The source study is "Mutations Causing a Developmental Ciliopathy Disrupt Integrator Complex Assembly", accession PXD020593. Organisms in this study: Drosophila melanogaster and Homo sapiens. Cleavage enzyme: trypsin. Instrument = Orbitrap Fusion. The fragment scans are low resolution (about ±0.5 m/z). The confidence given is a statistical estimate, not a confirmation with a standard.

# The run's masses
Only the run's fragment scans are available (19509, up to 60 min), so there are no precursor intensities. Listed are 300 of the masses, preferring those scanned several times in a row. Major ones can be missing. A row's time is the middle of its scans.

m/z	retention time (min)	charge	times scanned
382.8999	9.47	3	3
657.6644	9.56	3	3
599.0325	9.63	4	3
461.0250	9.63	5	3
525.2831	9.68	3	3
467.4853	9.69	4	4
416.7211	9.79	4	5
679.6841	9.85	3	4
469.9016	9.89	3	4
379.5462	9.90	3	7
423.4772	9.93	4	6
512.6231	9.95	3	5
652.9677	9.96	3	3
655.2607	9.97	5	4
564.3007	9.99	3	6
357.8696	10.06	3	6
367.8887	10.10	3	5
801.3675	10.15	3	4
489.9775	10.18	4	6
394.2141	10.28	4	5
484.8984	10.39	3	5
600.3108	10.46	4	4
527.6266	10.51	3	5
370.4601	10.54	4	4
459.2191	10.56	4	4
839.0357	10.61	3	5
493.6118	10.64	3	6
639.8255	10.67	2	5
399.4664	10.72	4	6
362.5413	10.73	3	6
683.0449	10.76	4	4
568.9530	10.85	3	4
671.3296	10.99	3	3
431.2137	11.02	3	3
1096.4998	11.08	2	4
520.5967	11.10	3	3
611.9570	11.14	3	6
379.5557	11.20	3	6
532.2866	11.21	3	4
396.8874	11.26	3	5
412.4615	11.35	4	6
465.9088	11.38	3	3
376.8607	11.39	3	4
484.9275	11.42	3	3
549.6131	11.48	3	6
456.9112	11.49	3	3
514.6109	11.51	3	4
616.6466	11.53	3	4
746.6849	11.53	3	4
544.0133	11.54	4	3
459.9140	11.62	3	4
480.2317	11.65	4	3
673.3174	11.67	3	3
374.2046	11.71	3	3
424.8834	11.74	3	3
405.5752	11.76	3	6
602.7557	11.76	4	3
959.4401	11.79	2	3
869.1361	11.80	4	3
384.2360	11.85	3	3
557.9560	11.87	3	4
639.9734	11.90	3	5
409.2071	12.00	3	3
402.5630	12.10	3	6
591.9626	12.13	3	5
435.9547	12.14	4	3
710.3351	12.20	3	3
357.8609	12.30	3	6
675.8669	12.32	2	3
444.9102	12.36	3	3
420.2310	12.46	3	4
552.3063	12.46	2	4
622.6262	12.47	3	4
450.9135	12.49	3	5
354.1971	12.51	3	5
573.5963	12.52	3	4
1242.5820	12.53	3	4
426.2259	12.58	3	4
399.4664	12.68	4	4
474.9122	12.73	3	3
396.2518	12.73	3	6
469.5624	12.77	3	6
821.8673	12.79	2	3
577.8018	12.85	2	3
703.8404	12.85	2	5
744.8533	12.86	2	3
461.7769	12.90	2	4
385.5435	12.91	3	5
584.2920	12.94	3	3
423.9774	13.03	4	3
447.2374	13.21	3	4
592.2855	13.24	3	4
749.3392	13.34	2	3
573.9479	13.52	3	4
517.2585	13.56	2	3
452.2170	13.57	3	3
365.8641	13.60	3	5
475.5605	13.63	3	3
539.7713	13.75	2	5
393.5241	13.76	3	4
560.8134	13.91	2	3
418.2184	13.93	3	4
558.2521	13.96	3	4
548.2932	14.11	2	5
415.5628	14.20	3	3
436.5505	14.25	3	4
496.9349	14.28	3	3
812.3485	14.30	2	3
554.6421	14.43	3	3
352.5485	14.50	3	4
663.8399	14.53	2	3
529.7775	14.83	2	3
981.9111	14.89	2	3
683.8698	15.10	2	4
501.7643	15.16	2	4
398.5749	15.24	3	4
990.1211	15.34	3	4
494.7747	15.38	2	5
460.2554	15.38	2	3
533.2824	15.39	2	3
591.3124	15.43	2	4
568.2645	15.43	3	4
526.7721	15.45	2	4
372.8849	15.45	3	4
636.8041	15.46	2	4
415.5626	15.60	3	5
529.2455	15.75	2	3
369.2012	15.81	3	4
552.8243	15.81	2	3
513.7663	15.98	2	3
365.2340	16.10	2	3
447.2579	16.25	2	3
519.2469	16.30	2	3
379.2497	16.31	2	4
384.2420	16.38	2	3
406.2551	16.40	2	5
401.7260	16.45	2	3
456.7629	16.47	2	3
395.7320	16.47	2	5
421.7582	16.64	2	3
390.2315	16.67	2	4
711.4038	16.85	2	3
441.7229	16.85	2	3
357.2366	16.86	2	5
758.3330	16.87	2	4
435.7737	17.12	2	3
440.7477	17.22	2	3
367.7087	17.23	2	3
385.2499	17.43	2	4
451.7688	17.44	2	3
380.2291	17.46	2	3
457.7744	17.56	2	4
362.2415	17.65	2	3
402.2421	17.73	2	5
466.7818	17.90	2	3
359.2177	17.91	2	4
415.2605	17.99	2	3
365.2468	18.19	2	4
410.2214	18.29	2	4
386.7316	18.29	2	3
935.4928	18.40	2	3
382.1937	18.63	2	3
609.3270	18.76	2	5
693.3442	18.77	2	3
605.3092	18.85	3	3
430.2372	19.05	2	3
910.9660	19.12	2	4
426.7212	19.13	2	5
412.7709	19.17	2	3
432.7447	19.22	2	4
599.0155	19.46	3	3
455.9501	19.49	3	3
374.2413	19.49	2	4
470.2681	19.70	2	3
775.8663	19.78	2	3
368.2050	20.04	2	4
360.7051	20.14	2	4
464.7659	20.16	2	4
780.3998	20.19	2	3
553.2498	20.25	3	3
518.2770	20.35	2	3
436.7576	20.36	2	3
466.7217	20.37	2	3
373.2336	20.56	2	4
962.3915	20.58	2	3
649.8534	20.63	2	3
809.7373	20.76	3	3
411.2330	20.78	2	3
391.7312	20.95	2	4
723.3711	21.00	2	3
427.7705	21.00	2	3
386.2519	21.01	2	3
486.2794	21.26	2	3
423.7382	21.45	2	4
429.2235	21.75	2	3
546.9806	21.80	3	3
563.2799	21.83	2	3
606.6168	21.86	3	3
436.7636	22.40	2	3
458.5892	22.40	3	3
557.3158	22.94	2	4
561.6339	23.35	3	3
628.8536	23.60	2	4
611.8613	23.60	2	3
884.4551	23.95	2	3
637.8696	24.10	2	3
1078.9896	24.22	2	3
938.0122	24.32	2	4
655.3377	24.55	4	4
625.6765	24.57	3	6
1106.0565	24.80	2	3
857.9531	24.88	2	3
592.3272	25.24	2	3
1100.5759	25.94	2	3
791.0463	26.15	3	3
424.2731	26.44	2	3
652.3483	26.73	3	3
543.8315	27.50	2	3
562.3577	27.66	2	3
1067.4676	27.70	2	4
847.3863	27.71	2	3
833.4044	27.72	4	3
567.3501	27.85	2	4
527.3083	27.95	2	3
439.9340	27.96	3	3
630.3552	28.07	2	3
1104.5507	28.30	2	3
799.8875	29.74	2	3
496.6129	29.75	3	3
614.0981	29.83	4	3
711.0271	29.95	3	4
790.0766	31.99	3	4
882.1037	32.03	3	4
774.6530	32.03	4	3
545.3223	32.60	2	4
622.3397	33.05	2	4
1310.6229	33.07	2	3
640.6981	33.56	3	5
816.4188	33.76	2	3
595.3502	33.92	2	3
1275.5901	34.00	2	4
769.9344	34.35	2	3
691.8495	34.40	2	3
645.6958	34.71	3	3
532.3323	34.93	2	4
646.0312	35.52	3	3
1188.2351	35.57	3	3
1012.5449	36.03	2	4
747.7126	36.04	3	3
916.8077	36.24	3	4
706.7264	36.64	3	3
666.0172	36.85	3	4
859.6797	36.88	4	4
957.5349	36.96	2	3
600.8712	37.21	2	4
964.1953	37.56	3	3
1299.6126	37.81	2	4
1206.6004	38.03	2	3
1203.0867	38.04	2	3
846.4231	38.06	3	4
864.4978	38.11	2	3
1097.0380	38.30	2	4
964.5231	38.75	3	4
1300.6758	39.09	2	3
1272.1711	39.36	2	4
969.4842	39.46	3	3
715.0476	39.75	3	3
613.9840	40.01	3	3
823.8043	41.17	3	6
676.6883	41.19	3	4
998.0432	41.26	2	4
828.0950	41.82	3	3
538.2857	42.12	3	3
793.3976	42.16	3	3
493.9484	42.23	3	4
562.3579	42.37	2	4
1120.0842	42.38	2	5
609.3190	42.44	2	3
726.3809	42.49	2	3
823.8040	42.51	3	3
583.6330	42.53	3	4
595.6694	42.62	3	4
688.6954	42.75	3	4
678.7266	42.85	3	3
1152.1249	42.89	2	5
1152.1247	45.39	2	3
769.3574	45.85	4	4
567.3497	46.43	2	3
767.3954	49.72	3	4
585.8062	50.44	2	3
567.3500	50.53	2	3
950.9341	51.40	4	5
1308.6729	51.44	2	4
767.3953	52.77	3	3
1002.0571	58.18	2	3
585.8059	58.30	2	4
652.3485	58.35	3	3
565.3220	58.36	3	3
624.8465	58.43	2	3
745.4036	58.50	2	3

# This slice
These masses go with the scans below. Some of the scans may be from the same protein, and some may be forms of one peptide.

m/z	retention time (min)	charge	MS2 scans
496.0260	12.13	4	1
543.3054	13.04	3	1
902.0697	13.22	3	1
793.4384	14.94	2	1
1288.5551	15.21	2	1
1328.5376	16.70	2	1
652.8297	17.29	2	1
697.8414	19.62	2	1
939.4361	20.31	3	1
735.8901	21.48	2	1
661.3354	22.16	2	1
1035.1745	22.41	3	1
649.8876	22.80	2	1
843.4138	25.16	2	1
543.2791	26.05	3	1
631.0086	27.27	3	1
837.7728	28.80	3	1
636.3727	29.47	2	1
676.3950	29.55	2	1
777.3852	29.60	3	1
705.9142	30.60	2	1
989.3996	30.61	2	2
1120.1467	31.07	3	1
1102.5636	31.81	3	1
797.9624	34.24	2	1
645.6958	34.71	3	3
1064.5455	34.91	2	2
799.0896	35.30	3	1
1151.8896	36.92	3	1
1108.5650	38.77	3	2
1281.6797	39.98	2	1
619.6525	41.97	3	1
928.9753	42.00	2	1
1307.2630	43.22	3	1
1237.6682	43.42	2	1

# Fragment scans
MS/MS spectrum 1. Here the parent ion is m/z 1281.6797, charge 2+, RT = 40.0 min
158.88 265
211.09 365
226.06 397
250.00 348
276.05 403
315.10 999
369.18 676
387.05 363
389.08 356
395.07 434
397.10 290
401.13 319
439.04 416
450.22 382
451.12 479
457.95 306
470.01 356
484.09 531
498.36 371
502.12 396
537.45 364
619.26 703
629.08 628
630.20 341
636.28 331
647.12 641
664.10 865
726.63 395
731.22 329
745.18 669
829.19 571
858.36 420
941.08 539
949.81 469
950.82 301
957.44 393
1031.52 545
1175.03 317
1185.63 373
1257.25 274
Identified fragments: 158.88 (a2), 276.05 (y2), 387.05 (b4), 389.08 (y3), 484.09 (b5-NH3), 502.12 (y4), 647.12 (b6-NH3), 664.10 (b6), 745.18 (y6), 858.36 (y7), 957.44 (y8), 1031.52 (y18(2+)), 1185.63 (y10)
Best candidate: SVAENYPLTTTTVDLVINEIIEK
Match confidence: highly likely
Could also be: none in contention
Protein: Protein mini spindles (msps, Q9VEZ3, Drosophila melanogaster)

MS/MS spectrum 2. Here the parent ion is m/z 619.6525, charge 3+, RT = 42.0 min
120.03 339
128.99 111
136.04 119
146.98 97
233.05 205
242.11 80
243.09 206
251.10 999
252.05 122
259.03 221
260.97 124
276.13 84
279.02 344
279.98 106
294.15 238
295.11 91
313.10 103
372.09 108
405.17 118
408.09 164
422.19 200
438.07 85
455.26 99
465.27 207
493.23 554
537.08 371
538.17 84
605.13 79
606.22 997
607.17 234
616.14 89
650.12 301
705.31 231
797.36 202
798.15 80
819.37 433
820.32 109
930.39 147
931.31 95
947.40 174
Identified fragments: 120.03 (F immonium), 128.99 (y1-H2O), 136.04 (Y immonium), 146.98 (y1), 251.10 (a2), 260.97 (b2-H2O), 276.13 (y2-H2O), 279.02 (b2), 294.15 (y2), 405.17 (y3-NH3), 408.09 (b3), 422.19 (y3), 493.23 (y4), 537.08 (b4), 538.17 (b4+i), 606.22 (y5), 607.17 (y5+i), 650.12 (b5), 705.31 (y6), 797.36 (b6), 819.37 (y7), 820.32 (y7+i), 930.39 (y8-NH3), 931.31 (y8-NH3+i), 947.40 (y8)
Best candidate: DYEEIFIQNVLAQFK
Match confidence: almost certain
Could also be: none in contention
Protein: Protein mini spindles (msps, Q9VEZ3, Drosophila melanogaster)

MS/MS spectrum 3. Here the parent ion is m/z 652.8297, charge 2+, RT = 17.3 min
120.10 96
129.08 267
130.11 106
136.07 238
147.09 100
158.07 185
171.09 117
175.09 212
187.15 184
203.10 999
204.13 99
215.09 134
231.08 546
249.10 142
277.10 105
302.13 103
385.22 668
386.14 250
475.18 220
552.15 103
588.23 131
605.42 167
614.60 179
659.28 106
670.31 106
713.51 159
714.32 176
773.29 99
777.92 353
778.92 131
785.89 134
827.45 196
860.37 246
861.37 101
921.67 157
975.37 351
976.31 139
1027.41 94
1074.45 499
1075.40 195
Identified fragments: 129.08 (y1-H2O), 147.09 (y1), 203.10 (a2), 231.08 (b2), 302.13 (a3), 475.18 (y4), 588.23 (y5), 659.28 (y6), 773.29 (y7), 860.37 (y8), 861.37 (y8+i), 975.37 (y9), 976.31 (y9+i), 1074.45 (y10), 1075.40 (y10+i)
Best candidate: MVVDSNALAQEK
Match confidence: almost certain
Could also be: none in contention
Protein: Protein mini spindles (msps, Q9VEZ3, Drosophila melanogaster)

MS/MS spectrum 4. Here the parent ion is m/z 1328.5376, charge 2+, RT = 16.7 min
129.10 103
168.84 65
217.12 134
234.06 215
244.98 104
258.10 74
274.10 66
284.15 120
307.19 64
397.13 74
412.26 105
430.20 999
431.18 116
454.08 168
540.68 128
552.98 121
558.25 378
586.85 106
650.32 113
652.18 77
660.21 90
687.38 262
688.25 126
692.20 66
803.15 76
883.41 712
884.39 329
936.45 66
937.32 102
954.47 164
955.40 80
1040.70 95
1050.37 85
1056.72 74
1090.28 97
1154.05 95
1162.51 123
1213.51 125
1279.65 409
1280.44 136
Identified fragments: 129.10 (y1-H2O), 217.12 (b2 or y2-NH3), 234.06 (y2), 274.10 (b3), 412.26 (y4-H2O), 430.20 (y4), 431.18 (y4+i), 558.25 (y5), 660.21 (a7), 687.38 (y6), 688.25 (b7), 803.15 (b8), 883.41 (y8), 884.39 (y8+i), 936.45 (y9-H2O), 954.47 (y9), 955.40 (y9+i), 1162.51 (b21(2+)), 1279.65 (p-H3PO4(2+))
Best candidate: SEGADEVDES(+79.97)DDDEEAPVEKPVSK
Match confidence: more likely than not
Could also be: none in contention
Protein: DNA-binding protein modulo (mod, P13469, Drosophila melanogaster), if the peptide is right

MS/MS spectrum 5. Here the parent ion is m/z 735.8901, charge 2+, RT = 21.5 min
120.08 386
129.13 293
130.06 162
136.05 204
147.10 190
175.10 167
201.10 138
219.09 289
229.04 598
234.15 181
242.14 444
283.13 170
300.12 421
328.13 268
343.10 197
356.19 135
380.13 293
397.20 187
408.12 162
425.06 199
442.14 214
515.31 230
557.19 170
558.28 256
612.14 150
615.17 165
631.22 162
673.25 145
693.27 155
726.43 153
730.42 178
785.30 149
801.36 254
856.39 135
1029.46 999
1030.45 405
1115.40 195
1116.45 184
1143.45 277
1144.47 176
Identified fragments: 129.13 (y1-H2O), 147.10 (y1), 201.10 (a3), 229.04 (b3), 234.15 (y2), 300.12 (a4), 328.13 (b4), 425.06 (b5-NH3), 442.14 (b5), 515.31 (y10(2+)), 631.22 (y6), 730.42 (y7), 801.36 (y8), 1029.46 (y10), 1030.45 (y10+i), 1143.45 (y11), 1144.47 (y11+i)
Best candidate: GGNVNPMAVNVAISK
Match confidence: almost certain
Could also be: none in contention
Protein: Protein Gawky (gw, Q8SY33, Drosophila melanogaster)

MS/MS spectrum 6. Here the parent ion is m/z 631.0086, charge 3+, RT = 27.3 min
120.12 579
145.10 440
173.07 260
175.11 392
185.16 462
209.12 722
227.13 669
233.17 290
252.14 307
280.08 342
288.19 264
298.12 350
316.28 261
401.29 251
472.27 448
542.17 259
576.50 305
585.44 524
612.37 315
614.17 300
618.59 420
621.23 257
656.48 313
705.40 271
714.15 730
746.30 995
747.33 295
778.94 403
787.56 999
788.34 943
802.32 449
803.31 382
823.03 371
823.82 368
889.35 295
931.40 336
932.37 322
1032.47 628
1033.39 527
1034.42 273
Identified fragments: 120.12 (F immonium), 175.11 (y1), 185.16 (a2), 288.19 (y2), 401.29 (y3), 472.27 (y4), 614.17 (y5-H2O), 621.23 (b11-H2O(2+)), 746.30 (y6), 747.33 (y6+i), 802.32 (b14(2+)), 1032.47 (b9)
Best candidate: VLDKVDFTNLNC(+57.02)ALIR
Match confidence: highly likely
Could also be: none in contention
Protein: Protein mini spindles (msps, Q9VEZ3, Drosophila melanogaster)

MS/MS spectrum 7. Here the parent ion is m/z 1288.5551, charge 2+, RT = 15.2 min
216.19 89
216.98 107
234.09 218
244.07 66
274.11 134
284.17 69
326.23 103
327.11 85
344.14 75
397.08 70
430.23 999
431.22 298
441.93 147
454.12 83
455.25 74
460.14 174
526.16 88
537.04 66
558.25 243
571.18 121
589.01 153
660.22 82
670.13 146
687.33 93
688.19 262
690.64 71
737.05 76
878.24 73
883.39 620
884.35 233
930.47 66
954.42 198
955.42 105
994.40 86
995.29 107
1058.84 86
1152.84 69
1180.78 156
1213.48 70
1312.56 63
Identified fragments: 216.98 (b2), 234.09 (y2), 274.11 (b3), 430.23 (y4), 431.22 (y4+i), 441.93 (b5-H2O), 460.14 (b5), 558.25 (y5), 571.18 (b6-H2O), 589.01 (b6), 660.22 (a7), 670.13 (b7-H2O), 687.33 (y6), 688.19 (b7), 878.24 (y16-H2O(2+)), 883.39 (y8), 884.35 (y8+i), 954.42 (y9), 955.42 (y9+i), 994.40 (y18(2+)), 1058.84 (y19(2+)), 1180.78 (y22(2+))
Best candidate: SEGADEVDESDDDEEAPVEKPVSK
Match confidence: highly likely
Could also be: none in contention
Protein: DNA-binding protein modulo (mod, P13469, Drosophila melanogaster)

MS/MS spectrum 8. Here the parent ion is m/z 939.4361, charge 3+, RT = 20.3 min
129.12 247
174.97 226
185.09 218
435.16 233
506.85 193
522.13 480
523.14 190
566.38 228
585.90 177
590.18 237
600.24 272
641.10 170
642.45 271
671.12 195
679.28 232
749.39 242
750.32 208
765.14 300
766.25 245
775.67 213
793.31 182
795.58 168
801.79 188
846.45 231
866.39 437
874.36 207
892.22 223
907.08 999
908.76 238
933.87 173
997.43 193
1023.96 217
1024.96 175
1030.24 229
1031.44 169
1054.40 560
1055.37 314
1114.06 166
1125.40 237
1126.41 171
Identified fragments: 174.97 (y1), 435.16 (y3), 522.13 (y4), 523.14 (y4+i), 566.38 (b9(2+)), 671.12 (b5-NH3), 749.39 (y15(2+)), 765.14 (y7), 793.31 (y16(2+)), 846.45 (b15(2+)), 866.39 (y8), 997.43 (y9), 1030.24 (b8), 1054.40 (y10), 1055.37 (y10+i), 1125.40 (y11), 1126.41 (y11+i)
Best candidate: QHYMQQTLTTSPSSTAGMTSGVSPYR
Match confidence: almost certain
Could also be: none in contention
Protein: Protein mini spindles (msps, Q9VEZ3, Drosophila melanogaster)

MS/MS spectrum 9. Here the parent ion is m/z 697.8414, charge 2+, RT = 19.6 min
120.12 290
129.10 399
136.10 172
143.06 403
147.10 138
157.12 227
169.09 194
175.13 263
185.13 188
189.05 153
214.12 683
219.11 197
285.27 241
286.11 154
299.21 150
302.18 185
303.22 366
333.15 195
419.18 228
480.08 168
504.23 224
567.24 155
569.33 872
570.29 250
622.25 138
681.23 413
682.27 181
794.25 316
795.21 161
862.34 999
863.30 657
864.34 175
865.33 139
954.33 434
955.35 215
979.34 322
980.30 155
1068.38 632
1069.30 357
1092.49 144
Identified fragments: 120.12 (F immonium), 129.10 (y1-H2O), 143.06 (b2), 147.10 (y1), 214.12 (b3), 299.21 (a4), 333.15 (y3), 480.08 (y4), 567.24 (y5), 681.23 (y6), 682.27 (y6+i), 794.25 (y7), 795.21 (y7+i), 954.33 (y8), 955.35 (y8+i), 1068.38 (y9), 1069.30 (y9+i)
Best candidate: AAALNC(+57.02)INSFGEK
Match confidence: almost certain
Could also be: none in contention
Protein: Protein mini spindles (msps, Q9VEZ3, Drosophila melanogaster)

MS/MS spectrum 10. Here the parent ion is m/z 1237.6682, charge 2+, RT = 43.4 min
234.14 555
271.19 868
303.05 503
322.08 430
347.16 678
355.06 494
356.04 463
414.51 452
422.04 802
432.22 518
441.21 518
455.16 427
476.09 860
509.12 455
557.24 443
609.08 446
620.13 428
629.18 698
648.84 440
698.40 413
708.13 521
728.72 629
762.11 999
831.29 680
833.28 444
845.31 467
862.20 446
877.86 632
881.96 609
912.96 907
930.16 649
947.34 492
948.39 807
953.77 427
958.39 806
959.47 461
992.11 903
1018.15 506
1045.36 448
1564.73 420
Identified fragments: 303.05 (b4), 422.04 (a5), 476.09 (y4), 698.40 (y13(2+)), 762.11 (b8), 833.28 (b9), 912.96 (y17(2+)), 947.34 (b10), 948.39 (y18(2+)), 958.39 (y9), 959.47 (y9+i)
Best candidate: SGSAFQAIANMPQVIGALLQTTVR with an M+1 precursor
Match confidence: about even
Could also be: none in contention
Protein: LD32974p (Dmel\CG12253, Q9VKM0, Drosophila melanogaster), if the peptide is right

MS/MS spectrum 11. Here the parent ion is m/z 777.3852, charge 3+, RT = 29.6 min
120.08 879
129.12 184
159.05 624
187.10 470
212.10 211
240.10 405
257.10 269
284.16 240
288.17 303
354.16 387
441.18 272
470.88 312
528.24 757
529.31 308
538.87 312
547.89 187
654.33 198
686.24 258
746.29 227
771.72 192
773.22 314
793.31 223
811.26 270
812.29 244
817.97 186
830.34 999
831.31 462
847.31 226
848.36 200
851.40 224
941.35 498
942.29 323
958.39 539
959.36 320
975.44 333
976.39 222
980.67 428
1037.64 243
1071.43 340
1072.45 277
Identified fragments: 120.08 (F immonium), 129.12 (b2(2+) or y1-H2O), 257.10 (b2), 284.16 (y2), 528.24 (y4), 529.31 (y4+i), 547.89 (b10-H2O(2+)), 686.24 (y6), 773.22 (y7), 793.31 (b7-H2O), 811.26 (b7), 817.97 (y15(2+)), 830.34 (y8), 831.31 (y8+i), 941.35 (b18-H2O(2+) or y9-NH3), 958.39 (y9), 959.36 (y9+i), 980.67 (y18(2+)), 1037.64 (y19(2+)), 1071.43 (y10), 1072.45 (y10+i)
Best candidate: QQNPDIDLSTFLQGSSAPFHK
Match confidence: almost certain
Could also be: none in contention
Protein: Protein mini spindles (msps, Q9VEZ3, Drosophila melanogaster)

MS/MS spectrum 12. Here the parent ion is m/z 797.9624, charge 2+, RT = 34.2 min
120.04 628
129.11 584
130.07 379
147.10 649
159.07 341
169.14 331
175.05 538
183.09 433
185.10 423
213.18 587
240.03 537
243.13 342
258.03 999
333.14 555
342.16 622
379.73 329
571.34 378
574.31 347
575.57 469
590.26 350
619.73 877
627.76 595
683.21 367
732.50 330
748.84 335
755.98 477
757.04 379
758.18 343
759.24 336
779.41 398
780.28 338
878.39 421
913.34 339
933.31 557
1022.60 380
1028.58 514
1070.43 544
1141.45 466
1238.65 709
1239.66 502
Identified fragments: 175.05 (y1), 240.03 (b2-H2O), 258.03 (b2), 571.34 (y10(2+)), 619.73 (y11(2+)), 913.34 (y8), 1028.58 (y9), 1141.45 (y10), 1238.65 (y11), 1239.66 (y11+i)
Best candidate: EQVPIDLQILSAIR
Match confidence: highly likely
Could also be: none in contention
Protein: LD32974p (Dmel\CG12253, Q9VKM0, Drosophila melanogaster)

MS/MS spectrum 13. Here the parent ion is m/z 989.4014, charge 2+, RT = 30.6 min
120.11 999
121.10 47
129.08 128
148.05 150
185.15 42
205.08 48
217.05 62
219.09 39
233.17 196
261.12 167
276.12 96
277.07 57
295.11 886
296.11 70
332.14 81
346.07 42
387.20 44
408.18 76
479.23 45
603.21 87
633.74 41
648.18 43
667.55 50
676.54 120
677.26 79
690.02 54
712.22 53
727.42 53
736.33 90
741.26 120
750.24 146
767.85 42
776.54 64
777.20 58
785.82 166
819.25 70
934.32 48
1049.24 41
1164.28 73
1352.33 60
Identified fragments: 120.11 (F immonium), 148.05 (y1), 295.11 (y2), 387.20 (b3), 408.18 (y3), 479.23 (y4), 603.21 (b5), 648.18 (b11(2+)), 676.54 (b12(2+)), 741.26 (b13-H2O(2+)), 750.24 (b13(2+)), 785.82 (b14(2+)), 819.25 (b7), 934.32 (b8), 1049.24 (b9), 1164.28 (b10), 1352.33 (b12)
Best candidate: KEESESEDDDMGFALFE
Match confidence: almost certain
Could also be: none in contention
Protein: Large ribosomal subunit protein P2 (RpLP2, P05389, Drosophila melanogaster)

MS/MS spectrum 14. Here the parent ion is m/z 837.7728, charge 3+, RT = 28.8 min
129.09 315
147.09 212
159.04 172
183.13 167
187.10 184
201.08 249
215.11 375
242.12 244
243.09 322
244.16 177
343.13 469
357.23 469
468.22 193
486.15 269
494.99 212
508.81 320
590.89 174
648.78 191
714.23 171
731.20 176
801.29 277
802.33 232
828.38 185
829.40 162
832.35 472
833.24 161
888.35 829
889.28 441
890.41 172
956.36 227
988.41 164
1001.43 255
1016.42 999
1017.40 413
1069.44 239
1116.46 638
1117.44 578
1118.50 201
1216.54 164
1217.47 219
Identified fragments: 129.09 (y1-H2O), 147.09 (y1), 187.10 (a2), 215.11 (b2), 242.12 (y2-H2O), 343.13 (b3), 357.23 (y3), 468.22 (y4-H2O), 486.15 (y4), 648.78 (b11(2+)), 714.23 (y6), 731.20 (b6), 801.29 (y7), 888.35 (y8), 889.28 (y8+i), 956.36 (b8), 1001.43 (y9), 1069.44 (b9), 1116.46 (y10)
Best candidate: VDQMEQKPLLNVDISSLDEPIK
Match confidence: almost certain
Could also be: none in contention
Protein: Protein mini spindles (msps, Q9VEZ3, Drosophila melanogaster)

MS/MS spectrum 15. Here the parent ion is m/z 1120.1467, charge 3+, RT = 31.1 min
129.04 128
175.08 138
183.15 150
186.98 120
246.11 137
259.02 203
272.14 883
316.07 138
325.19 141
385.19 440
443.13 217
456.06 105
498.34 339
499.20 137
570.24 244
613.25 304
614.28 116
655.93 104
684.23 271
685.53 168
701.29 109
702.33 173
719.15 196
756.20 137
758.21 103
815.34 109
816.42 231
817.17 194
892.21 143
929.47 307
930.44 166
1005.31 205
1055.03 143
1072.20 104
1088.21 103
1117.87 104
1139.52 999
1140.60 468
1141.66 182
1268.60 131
Identified fragments: 175.08 (y1 or b2), 272.14 (y2), 385.19 (y3), 443.13 (b6-H2O), 498.34 (y4), 499.20 (y4+i), 570.24 (y10(2+)), 613.25 (y5), 614.28 (y5+i), 684.23 (y6), 701.29 (b9-H2O), 702.33 (b9-NH3), 719.15 (b9), 815.34 (y7), 816.42 (b10), 892.21 (y17(2+)), 929.47 (y8), 930.44 (y8+i), 1139.52 (y10), 1140.60 (y10+i), 1268.60 (y11)
Best candidate: SSGGTAGNSPDNEDDDGGAAGEEEPINMADLLPR
Match confidence: highly likely
Could also be: none in contention
Protein: Protein mini spindles (msps, Q9VEZ3, Drosophila melanogaster)

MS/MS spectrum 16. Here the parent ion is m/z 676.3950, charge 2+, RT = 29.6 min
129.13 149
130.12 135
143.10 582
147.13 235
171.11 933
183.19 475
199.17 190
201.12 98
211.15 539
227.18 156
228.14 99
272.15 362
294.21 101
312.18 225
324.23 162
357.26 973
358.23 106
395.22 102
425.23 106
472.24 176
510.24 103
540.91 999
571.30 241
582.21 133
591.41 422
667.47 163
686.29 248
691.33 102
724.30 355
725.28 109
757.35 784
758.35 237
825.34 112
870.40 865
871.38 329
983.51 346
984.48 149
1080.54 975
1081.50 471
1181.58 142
Identified fragments: 129.13 (y1-H2O), 143.10 (a2), 147.13 (y1), 171.11 (b2), 272.15 (b3), 357.26 (y3), 358.23 (y3+i), 472.24 (y4), 540.91 (y10(2+)), 571.30 (y5), 591.41 (y11(2+)), 667.47 (p-H2O(2+)), 686.29 (y6), 757.35 (y7), 758.35 (y7+i), 870.40 (y8), 871.38 (y8+i), 983.51 (y9), 984.48 (y9+i), 1080.54 (y10), 1081.50 (y10+i), 1181.58 (y11)
Best candidate: AVTPLLADVDPLK
Match confidence: almost certain
Could also be: none in contention
Protein: Protein mini spindles (msps, Q9VEZ3, Drosophila melanogaster)

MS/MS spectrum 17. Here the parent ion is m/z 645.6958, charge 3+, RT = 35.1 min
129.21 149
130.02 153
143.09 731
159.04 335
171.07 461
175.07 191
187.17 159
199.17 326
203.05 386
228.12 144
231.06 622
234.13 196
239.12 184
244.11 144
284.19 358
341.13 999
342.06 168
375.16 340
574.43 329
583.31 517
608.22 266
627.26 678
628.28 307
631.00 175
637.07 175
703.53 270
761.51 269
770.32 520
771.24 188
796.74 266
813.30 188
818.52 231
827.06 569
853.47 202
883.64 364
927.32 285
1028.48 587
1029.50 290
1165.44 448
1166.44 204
Identified fragments: 130.02 (y1-NH3), 159.04 (W immonium), 171.07 (y3(2+)), 203.05 (a2), 228.12 (y4(2+)), 231.06 (b2), 244.11 (y2), 284.19 (y8(3+)), 341.13 (y3), 583.31 (b5-H2O), 608.22 (y6), 703.53 (y13(2+)), 796.74 (y14(2+)), 853.47 (y15(2+))
Best candidate: TELWAWLADKLPGLPPK
Match confidence: almost certain
Could also be: none in contention
Protein: Protein mini spindles (msps, Q9VEZ3, Drosophila melanogaster)

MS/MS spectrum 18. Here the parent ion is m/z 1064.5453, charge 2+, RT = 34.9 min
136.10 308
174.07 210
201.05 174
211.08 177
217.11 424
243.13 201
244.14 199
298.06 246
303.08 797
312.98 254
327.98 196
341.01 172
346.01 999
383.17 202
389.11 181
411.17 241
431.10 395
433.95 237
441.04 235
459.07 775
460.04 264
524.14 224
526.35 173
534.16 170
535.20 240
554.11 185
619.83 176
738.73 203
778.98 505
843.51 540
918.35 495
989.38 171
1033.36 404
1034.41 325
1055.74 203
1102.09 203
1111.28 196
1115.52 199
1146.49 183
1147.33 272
Identified fragments: 217.11 (b2), 327.98 (b3-H2O), 346.01 (b3), 431.10 (a4), 441.04 (b4-H2O), 459.07 (b4), 460.04 (b4+i), 534.16 (y4), 554.11 (b5-H2O), 778.98 (y14(2+)), 918.35 (y8), 1033.36 (y9), 1034.41 (y9+i), 1055.74 (p-H2O(2+)), 1146.49 (y10)
Best candidate: SEEILPAEILN(+0.98)GLVDSNWK
Match confidence: highly likely
Could also be: none in contention
Protein: Protein mini spindles (msps, Q9VEZ3, Drosophila melanogaster)

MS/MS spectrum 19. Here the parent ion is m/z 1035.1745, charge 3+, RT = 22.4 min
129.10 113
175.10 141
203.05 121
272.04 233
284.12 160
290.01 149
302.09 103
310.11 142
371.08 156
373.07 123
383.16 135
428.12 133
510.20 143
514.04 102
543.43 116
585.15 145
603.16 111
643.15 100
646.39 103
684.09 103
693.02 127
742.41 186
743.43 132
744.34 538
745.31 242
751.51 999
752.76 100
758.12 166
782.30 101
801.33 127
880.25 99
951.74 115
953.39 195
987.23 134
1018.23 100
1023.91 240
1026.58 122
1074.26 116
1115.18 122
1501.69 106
Identified fragments: 129.10 (y1-H2O), 175.10 (a2), 203.05 (b2), 272.04 (b3-H2O), 290.01 (b3), 302.09 (b6(2+)), 310.11 (y2), 371.08 (b4-H2O), 510.20 (y4), 585.15 (b6-H2O), 603.16 (b6), 744.34 (y6), 745.31 (y6+i), 751.51 (y14(2+)), 801.33 (y15(2+)), 951.74 (y18(2+)), 1501.69 (y14)
Best candidate: MASVDVGSNNQVTVTVPNSESSGVPHTVYK
Match confidence: highly likely
Could also be: none in contention
Protein: Ell-associated factor Eaf (Eaf, Q7JRJ1, Drosophila melanogaster)

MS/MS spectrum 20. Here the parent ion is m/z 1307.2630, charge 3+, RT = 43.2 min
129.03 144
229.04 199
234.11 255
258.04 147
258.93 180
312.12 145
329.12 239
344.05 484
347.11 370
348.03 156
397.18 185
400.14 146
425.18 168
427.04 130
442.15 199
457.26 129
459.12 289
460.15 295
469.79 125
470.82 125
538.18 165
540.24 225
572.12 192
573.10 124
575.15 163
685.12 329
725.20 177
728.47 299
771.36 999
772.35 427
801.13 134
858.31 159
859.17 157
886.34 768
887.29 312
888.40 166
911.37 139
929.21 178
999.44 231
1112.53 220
Identified fragments: 129.03 (y1-H2O), 234.11 (y2), 329.12 (y3-H2O), 347.11 (y3), 442.15 (b5), 460.15 (y4), 575.15 (y5), 725.20 (b8-H2O), 728.47 (y13(2+)), 771.36 (y7), 772.35 (y7+i), 858.31 (b9), 886.34 (y8), 887.29 (y8+i), 911.37 (b10-H2O), 929.21 (b10), 999.44 (y9), 1112.53 (y10)
Best candidate: IADAAATEDAYNEDDGEAGVEEIDPMDLLDPVDILSK
Match confidence: highly likely
Could also be: none in contention
Protein: Protein mini spindles (msps, Q9VEZ3, Drosophila melanogaster)

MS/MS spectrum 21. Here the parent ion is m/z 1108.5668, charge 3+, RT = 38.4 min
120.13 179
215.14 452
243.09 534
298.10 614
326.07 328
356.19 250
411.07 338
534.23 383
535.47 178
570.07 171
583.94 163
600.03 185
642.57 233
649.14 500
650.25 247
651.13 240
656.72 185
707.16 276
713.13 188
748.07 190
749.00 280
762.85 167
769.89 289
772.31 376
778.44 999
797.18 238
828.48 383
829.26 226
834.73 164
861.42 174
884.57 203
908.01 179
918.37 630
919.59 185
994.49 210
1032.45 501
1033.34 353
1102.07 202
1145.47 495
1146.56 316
Identified fragments: 215.14 (a2), 243.09 (b2), 326.07 (b3-H2O), 534.23 (y4), 570.07 (b5), 649.14 (y5), 650.25 (y5+i), 707.16 (b12(2+)), 769.89 (y14-NH3(2+) or y14-H2O(2+)), 772.31 (b13(2+)), 778.44 (y14(2+)), 828.48 (b14(2+)), 834.73 (y15(2+)), 861.42 (y7), 918.37 (y8), 994.49 (y26(3+)), 1032.45 (y9), 1033.34 (y9+i), 1145.47 (y10)
Best candidate: EITPEELQEKSEEILPAEILNGLVDSNWK
Match confidence: almost certain
Could also be: none in contention
Protein: Protein mini spindles (msps, Q9VEZ3, Drosophila melanogaster)

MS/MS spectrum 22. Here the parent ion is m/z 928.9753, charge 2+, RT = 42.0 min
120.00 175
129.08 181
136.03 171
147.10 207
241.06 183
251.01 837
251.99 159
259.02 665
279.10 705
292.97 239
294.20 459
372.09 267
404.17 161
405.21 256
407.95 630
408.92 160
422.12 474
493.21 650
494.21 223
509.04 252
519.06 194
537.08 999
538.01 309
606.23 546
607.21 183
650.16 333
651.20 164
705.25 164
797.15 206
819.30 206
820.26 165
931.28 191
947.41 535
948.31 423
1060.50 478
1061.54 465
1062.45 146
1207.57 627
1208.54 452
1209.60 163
The same neutral mass as scan 2, at another charge and at about the same time. Recurring here: scan 2's y1, y2, y3, y4, y5, y6, y7 and y8.
Identified fragments: 120.00 (F immonium), 129.08 (y1-H2O), 136.03 (Y immonium), 147.10 (y1), 251.01 (a2), 279.10 (b2), 294.20 (y2), 404.17 (y3-H2O), 407.95 (b3), 408.92 (b3+i), 422.12 (y3), 493.21 (y4), 494.21 (y4+i), 509.04 (a4), 519.06 (b4-H2O), 537.08 (b4), 538.01 (b4+i), 606.23 (y5), 607.21 (y5+i), 650.16 (b5), 651.20 (b5+i), 705.25 (y6), 797.15 (b6), 819.30 (y7), 947.41 (y8), 1060.50 (y9), 1207.57 (y10), 1208.54 (y10+i)
Best candidate: DYEEIFIQNVLAQFK
Match confidence: almost certain
Could also be: none in contention
Protein: Protein mini spindles (msps, Q9VEZ3, Drosophila melanogaster)

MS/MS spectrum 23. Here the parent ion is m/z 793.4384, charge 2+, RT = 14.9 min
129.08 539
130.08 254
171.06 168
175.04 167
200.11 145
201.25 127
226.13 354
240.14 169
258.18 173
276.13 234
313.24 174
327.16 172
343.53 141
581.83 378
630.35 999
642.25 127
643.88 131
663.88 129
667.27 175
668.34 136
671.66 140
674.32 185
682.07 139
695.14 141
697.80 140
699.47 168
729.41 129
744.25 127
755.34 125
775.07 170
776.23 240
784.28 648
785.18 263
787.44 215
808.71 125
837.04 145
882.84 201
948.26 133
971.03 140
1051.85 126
Identified fragments: 175.04 (y1), 226.13 (b2), 327.16 (b3), 581.83 (y11(2+)), 630.35 (y12(2+)), 667.27 (y6), 729.41 (y14(2+)), 784.28 (p-H2O(2+)), 787.44 (b8-NH3)
Best candidate: KPTPPPSVDVPAPQR
Match confidence: almost certain
Could also be: none in contention
Protein: Protein mini spindles (msps, Q9VEZ3, Drosophila melanogaster)

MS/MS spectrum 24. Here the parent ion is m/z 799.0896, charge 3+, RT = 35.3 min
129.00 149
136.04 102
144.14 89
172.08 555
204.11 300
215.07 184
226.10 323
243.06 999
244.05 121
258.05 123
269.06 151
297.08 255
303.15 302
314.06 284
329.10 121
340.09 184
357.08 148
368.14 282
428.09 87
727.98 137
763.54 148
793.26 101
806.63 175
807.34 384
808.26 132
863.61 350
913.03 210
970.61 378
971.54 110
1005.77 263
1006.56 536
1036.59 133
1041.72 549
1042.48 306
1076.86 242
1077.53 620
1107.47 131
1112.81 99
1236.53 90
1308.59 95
Identified fragments: 136.04 (Y immonium), 172.08 (b2), 204.11 (y2), 215.07 (a3), 243.06 (b3), 297.08 (b4-NH3), 303.15 (y3), 314.06 (b4), 357.08 (a5), 368.14 (b5-NH3), 428.09 (a6), 727.98 (y13(2+)), 763.54 (y14(2+)), 793.26 (p-H2O(3+)), 807.34 (y7), 808.26 (y7+i), 863.61 (y16(2+)), 913.03 (y17(2+)), 970.61 (y18(2+)), 1005.77 (y19(2+)), 1036.59 (y9), 1041.72 (y20(2+)), 1077.53 (y21(2+)), 1107.47 (y10), 1112.81 (y22(2+)), 1236.53 (y11)
Best candidate: NGAAAADVLSAFAEATKLEYVVGK
Match confidence: almost certain
Could also be: none in contention
Protein: Protein mini spindles (msps, Q9VEZ3, Drosophila melanogaster)

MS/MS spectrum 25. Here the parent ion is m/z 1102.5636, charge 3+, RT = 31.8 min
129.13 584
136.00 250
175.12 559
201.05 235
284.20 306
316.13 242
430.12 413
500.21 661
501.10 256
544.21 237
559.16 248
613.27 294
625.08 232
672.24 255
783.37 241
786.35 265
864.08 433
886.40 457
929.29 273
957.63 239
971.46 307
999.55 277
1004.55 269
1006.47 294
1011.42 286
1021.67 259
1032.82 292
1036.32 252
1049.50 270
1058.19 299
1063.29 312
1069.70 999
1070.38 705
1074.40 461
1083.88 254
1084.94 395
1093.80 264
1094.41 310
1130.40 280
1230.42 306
Identified fragments: 129.13 (y1-H2O), 136.00 (Y immonium), 201.05 (b2), 316.13 (y3-NH3), 430.12 (y4), 500.21 (b5), 501.10 (b5+i), 544.21 (y5), 613.27 (b6), 672.24 (y6), 786.35 (y7), 971.46 (y18(2+)), 1011.42 (b19(2+)), 1036.32 (y19(2+)), 1083.88 (y20-H2O(2+) or y20-NH3(2+)), 1230.42 (y23(2+))
Best candidate: EAIDAIYASTSLEAQQESIVESLANKNPSVK
Match confidence: highly likely
Could also be: none in contention
Protein: a variant or close relative of Protein mini spindles (msps, Q9VEZ3, Drosophila melanogaster)

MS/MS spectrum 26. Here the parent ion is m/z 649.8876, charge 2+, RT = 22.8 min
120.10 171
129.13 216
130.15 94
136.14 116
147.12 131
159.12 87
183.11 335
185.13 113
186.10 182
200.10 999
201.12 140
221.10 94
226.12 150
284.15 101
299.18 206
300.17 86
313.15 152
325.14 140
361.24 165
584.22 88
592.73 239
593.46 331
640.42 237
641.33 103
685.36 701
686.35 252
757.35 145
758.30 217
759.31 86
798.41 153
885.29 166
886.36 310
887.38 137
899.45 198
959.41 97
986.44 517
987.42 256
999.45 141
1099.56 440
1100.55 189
Identified fragments: 147.12 (y1), 183.11 (b2-NH3), 200.10 (b2), 313.15 (b3), 361.24 (y3), 685.36 (y6), 686.35 (y6+i), 798.41 (y7), 899.45 (y8), 986.44 (y9), 987.42 (y9+i), 1099.56 (y10), 1100.55 (y10+i)
Best candidate: AQISTLPQVTLK
Match confidence: almost certain
Could also be: none in contention
Protein: Protein mini spindles (msps, Q9VEZ3, Drosophila melanogaster)

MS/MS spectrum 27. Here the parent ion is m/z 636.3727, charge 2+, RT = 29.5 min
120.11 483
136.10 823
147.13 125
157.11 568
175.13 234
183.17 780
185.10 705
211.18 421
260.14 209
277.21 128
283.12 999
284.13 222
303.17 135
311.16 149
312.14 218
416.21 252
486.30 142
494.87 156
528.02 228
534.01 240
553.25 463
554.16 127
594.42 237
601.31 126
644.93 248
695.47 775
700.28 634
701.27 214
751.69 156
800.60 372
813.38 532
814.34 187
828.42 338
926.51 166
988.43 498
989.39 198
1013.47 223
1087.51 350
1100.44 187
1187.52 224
Identified fragments: 147.13 (y1), 157.11 (a2), 185.10 (b2), 260.14 (y2), 284.13 (b3), 416.21 (a4), 486.30 (y4), 494.87 (y8(2+)), 601.31 (y5), 828.42 (y7), 988.43 (y8), 989.39 (y8+i), 1087.51 (y9)
Best candidate: ALVC(+57.02)NLDLILK
Match confidence: almost certain
Could also be: none in contention
Protein: Protein mini spindles (msps, Q9VEZ3, Drosophila melanogaster)

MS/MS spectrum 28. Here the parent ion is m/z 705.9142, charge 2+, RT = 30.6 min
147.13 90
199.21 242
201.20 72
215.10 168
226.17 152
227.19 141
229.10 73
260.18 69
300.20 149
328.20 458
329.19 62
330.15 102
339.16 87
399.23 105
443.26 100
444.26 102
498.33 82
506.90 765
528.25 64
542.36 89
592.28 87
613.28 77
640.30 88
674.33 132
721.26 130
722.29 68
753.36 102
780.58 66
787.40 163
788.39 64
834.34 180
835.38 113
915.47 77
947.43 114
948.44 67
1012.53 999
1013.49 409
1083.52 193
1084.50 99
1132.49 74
Identified fragments: 147.13 (y1), 215.10 (b2), 260.18 (y2), 300.20 (a3), 328.20 (b3), 399.23 (b4), 444.26 (y4), 506.90 (y9(2+)), 542.36 (y10(2+)), 674.33 (y6), 787.40 (y7), 788.39 (y7+i), 915.47 (y8), 1012.53 (y9), 1013.49 (y9+i), 1083.52 (y10), 1084.50 (y10+i)
Best candidate: VDIAPQITEALLK
Match confidence: almost certain
Could also be: none in contention
Protein: Protein mini spindles (msps, Q9VEZ3, Drosophila melanogaster)

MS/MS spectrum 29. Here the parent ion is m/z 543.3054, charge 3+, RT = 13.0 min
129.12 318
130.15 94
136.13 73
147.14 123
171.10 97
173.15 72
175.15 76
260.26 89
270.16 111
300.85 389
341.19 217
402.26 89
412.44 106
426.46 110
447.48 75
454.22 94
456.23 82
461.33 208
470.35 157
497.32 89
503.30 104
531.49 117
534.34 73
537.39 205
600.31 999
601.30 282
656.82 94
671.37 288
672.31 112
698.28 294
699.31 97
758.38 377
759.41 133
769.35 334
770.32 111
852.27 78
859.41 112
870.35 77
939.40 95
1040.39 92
Identified fragments: 129.12 (y1-H2O), 147.14 (y1), 260.26 (y2), 300.85 (y6(2+)), 402.26 (y4), 470.35 (b11-H2O(2+)), 497.32 (b5), 503.30 (y5), 537.39 (p-H2O(3+)), 600.31 (y6), 601.30 (y6+i), 671.37 (y7), 672.31 (y7+i), 698.28 (b8), 699.31 (b8+i), 758.38 (y8), 759.41 (y8+i), 769.35 (b9), 770.32 (b9+i), 852.27 (b10-H2O), 859.41 (y9), 870.35 (b10), 939.40 (b11-H2O)
Best candidate: KPATVSGGATSAPTAALK
Match confidence: almost certain
Could also be: none in contention
Protein: a variant or close relative of Protein mini spindles (msps, Q9VEZ3, Drosophila melanogaster)

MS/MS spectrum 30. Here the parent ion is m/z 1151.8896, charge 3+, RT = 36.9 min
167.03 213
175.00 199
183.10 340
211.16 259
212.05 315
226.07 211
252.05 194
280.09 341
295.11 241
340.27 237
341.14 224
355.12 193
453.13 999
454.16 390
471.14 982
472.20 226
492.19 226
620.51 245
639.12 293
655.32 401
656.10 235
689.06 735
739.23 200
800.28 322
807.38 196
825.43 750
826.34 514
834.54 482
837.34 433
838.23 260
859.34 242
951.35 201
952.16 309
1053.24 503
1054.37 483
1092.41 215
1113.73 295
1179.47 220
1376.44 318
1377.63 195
Identified fragments: 167.03 (b2-H2O), 175.00 (y1), 295.11 (b3-H2O or y5-H2O(2+)), 453.13 (b5-H2O), 454.16 (b5-H2O+i), 471.14 (b5), 472.20 (b5+i), 492.19 (y4), 639.12 (b7), 689.06 (y12(2+)), 825.43 (b8 or b16-H2O(2+)), 834.54 (b16(2+)), 837.34 (y7), 838.23 (y7+i), 952.16 (y8), 1053.24 (y9), 1376.44 (y12), 1377.63 (y12+i)
Best candidate: SPQSAPAWDANNAQQTLPSIPLITDDDDFGLR
Match confidence: highly likely
Could also be: none in contention
Protein: Ell-associated factor Eaf (Eaf, Q7JRJ1, Drosophila melanogaster)

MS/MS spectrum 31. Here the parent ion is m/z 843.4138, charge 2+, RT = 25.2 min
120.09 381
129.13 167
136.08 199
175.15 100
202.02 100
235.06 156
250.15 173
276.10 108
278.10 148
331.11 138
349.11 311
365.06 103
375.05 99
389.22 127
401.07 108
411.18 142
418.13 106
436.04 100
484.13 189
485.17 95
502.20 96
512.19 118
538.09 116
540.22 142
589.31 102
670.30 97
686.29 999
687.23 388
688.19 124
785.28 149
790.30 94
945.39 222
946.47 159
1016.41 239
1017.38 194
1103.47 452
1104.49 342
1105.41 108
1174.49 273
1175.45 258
Identified fragments: 136.08 (Y immonium), 235.06 (b2), 276.10 (y2), 331.11 (b3-H2O), 349.11 (b3), 389.22 (y3), 484.13 (a4), 502.20 (y4), 512.19 (b4), 589.31 (y5), 670.30 (b6), 686.29 (y6), 687.23 (y6+i), 785.28 (y7), 945.39 (y8), 946.47 (y8+i), 1016.41 (y9), 1017.38 (y9+i), 1103.47 (y10), 1104.49 (y10+i), 1174.49 (y11)
Best candidate: FSNYASAC(+57.02)VPSLLEK
Match confidence: almost certain
Could also be: none in contention
Protein: Protein mini spindles (msps, Q9VEZ3, Drosophila melanogaster)

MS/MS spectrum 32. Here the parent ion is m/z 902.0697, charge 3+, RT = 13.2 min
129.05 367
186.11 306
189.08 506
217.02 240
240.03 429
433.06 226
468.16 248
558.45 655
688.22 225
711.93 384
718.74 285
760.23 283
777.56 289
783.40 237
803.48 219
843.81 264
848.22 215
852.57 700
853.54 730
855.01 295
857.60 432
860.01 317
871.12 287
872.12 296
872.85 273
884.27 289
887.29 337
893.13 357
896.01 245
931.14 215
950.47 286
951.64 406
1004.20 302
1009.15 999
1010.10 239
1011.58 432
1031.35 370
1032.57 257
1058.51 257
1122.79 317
Relative to scan 7, this peptide measures about 128.09 Da heavier. The peaks in common include scan 7's b2 and b7. Moved by the same mass, divided by the ion's charge: scan 7's y4 to 558.45 (y5 here), y8 to 1011.58 (y9 here), y18(2+) to 1058.51 (y19(2+) here).
Identified fragments: 129.05 (y1-H2O), 189.08 (a2), 217.02 (b2), 558.45 (y5), 688.22 (b7), 843.81 (y15(2+)), 853.54 (b24(3+)), 887.29 (y16(2+)), 896.01 (b17(2+)), 951.64 (y17(2+)), 1009.15 (y18(2+)), 1011.58 (y9), 1058.51 (y19(2+)), 1122.79 (b21(2+) or y20(2+))
Best candidate: SEGADEVDESDDDEEAPVEKPVSKK
Match confidence: highly likely
Could also be: none in contention
Protein: DNA-binding protein modulo (mod, P13469, Drosophila melanogaster)

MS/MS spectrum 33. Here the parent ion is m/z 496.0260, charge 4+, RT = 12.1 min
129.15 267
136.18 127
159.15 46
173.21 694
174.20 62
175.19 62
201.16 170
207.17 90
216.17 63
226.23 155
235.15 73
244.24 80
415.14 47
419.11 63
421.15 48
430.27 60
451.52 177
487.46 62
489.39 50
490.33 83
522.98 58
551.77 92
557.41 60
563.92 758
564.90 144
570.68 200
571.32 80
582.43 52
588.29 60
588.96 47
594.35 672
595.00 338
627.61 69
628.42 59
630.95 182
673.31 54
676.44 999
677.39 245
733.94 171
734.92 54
Identified fragments: 173.21 (a2), 175.19 (y1), 201.16 (b2), 244.24 (a3), 451.52 (y13(3+)), 551.77 (y16(3+)), 563.92 (y11(2+)), 570.68 (y17(3+)), 594.35 (y18(3+)), 673.31 (y7), 676.44 (y13(2+)), 733.94 (y14(2+))
Best candidate: TVAGSVDPKPVTRPATTGAR
Match confidence: almost certain
Could also be: none in contention
Protein: Protein mini spindles (msps, Q9VEZ3, Drosophila melanogaster)

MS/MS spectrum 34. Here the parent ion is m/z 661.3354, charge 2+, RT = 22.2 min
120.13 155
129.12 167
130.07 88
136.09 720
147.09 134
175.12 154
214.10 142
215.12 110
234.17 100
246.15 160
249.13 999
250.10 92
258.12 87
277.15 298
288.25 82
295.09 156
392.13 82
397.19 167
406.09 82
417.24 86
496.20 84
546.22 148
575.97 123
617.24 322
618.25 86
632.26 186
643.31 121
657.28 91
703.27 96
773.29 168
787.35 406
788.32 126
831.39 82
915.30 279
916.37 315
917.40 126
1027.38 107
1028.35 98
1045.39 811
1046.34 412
Identified fragments: 175.12 (y1), 249.13 (a2), 277.15 (b2), 406.09 (b3), 417.24 (y3), 546.22 (y4), 617.24 (y5), 618.25 (y5+i), 787.35 (y7), 788.32 (y7+i), 916.37 (y8), 917.40 (y8+i), 1045.39 (y9), 1046.34 (y9+i)
Best candidate: YIEEGLAEIER
Match confidence: almost certain
Could also be: none in contention
Protein: Protein mini spindles (msps, Q9VEZ3, Drosophila melanogaster)

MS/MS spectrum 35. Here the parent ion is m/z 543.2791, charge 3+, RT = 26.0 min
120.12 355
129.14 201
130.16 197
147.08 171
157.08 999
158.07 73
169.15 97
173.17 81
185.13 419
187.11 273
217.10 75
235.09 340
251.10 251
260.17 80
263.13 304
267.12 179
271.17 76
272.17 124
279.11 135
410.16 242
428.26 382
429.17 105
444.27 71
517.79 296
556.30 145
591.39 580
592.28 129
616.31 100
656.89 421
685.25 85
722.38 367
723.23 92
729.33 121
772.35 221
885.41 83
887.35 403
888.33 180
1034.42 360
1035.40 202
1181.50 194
Identified fragments: 120.12 (F immonium), 147.08 (y1), 157.08 (a2), 185.13 (b2), 260.17 (y2), 279.11 (y5(2+)), 410.16 (y4-H2O), 428.26 (y4), 429.17 (y4+i), 444.27 (y8(2+)), 517.79 (y9(2+)), 556.30 (y5), 591.39 (y10(2+)), 656.89 (y11(2+)), 685.25 (y6 or b12(2+)), 722.38 (y12(2+)), 772.35 (y7), 887.35 (y8), 888.33 (y8+i), 1034.42 (y9), 1035.40 (y9+i), 1181.50 (y10)
Best candidate: ALMMFFDSEKPALK
Match confidence: almost certain
Could also be: none in contention
Protein: Protein mini spindles (msps, Q9VEZ3, Drosophila melanogaster)

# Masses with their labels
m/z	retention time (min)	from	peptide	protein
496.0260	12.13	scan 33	TVAGSVDPKPVTRPATTGAR	msps
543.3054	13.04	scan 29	KPATVSGGATSAPTAALK	a variant or close relative of msps
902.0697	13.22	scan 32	SEGADEVDESDDDEEAPVEKPVSKK	mod
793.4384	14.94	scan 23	KPTPPPSVDVPAPQR	msps
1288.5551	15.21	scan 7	SEGADEVDESDDDEEAPVEKPVSK	mod
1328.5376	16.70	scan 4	SEGADEVDES(+79.97)DDDEEAPVEKPVSK (uncertain)	mod, if the peptide is right
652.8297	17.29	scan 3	MVVDSNALAQEK	msps
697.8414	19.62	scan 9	AAALNC(+57.02)INSFGEK	msps
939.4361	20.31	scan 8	QHYMQQTLTTSPSSTAGMTSGVSPYR	msps
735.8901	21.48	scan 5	GGNVNPMAVNVAISK	gw
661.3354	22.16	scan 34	YIEEGLAEIER	msps
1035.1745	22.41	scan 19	MASVDVGSNNQVTVTVPNSESSGVPHTVYK	Eaf
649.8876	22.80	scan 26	AQISTLPQVTLK	msps
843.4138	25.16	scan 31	FSNYASAC(+57.02)VPSLLEK	msps
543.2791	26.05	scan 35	ALMMFFDSEKPALK	msps
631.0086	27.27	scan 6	VLDKVDFTNLNC(+57.02)ALIR	msps
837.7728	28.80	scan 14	VDQMEQKPLLNVDISSLDEPIK	msps
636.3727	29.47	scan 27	ALVC(+57.02)NLDLILK	msps
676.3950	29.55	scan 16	AVTPLLADVDPLK	msps
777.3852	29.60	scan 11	QQNPDIDLSTFLQGSSAPFHK	msps
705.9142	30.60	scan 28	VDIAPQITEALLK	msps
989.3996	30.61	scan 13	KEESESEDDDMGFALFE	RpLP2
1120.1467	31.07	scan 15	SSGGTAGNSPDNEDDDGGAAGEEEPINMADLLPR	msps
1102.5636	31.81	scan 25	EAIDAIYASTSLEAQQESIVESLANKNPSVK	a variant or close relative of msps
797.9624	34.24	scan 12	EQVPIDLQILSAIR	LD32974p (Q9VKM0)
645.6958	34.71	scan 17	TELWAWLADKLPGLPPK	msps
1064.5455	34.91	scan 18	SEEILPAEILN(+0.98)GLVDSNWK	msps
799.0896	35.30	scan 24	NGAAAADVLSAFAEATKLEYVVGK	msps
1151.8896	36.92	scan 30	SPQSAPAWDANNAQQTLPSIPLITDDDDFGLR	Eaf
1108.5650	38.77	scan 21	EITPEELQEKSEEILPAEILNGLVDSNWK	msps
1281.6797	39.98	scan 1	SVAENYPLTTTTVDLVINEIIEK	msps
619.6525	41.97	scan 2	DYEEIFIQNVLAQFK	msps
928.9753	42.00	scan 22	DYEEIFIQNVLAQFK	msps
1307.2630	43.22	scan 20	IADAAATEDAYNEDDGEAGVEEIDPMDLLDPVDILSK	msps
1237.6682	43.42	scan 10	SGSAFQAIANMPQVIGALLQTTVR with an M+1 precursor (uncertain)	LD32974p (Q9VKM0), if the peptide is right

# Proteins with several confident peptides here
- Scans 1, 2, 3, 6, 8, 9, 11, 14, 15, 16, 17, 18, 20, 21, 22, 23, 24, 25, 26, 27, 28, 29, 31, 33, 34 and 35: 25 peptides of Protein mini spindles (msps, Q9VEZ3, Drosophila melanogaster) or of its close relatives.
- Scans 7 and 32: 2 peptides of DNA-binding protein modulo (mod, P13469, Drosophila melanogaster). These scans cover residues 120-144 of its 542 residues. Scan 4 may belong here too.
- Scans 19 and 30: 2 peptides of Ell-associated factor Eaf (Eaf, Q7JRJ1, Drosophila melanogaster). These scans cover residues 55-84 and 210-241 of its 504 residues.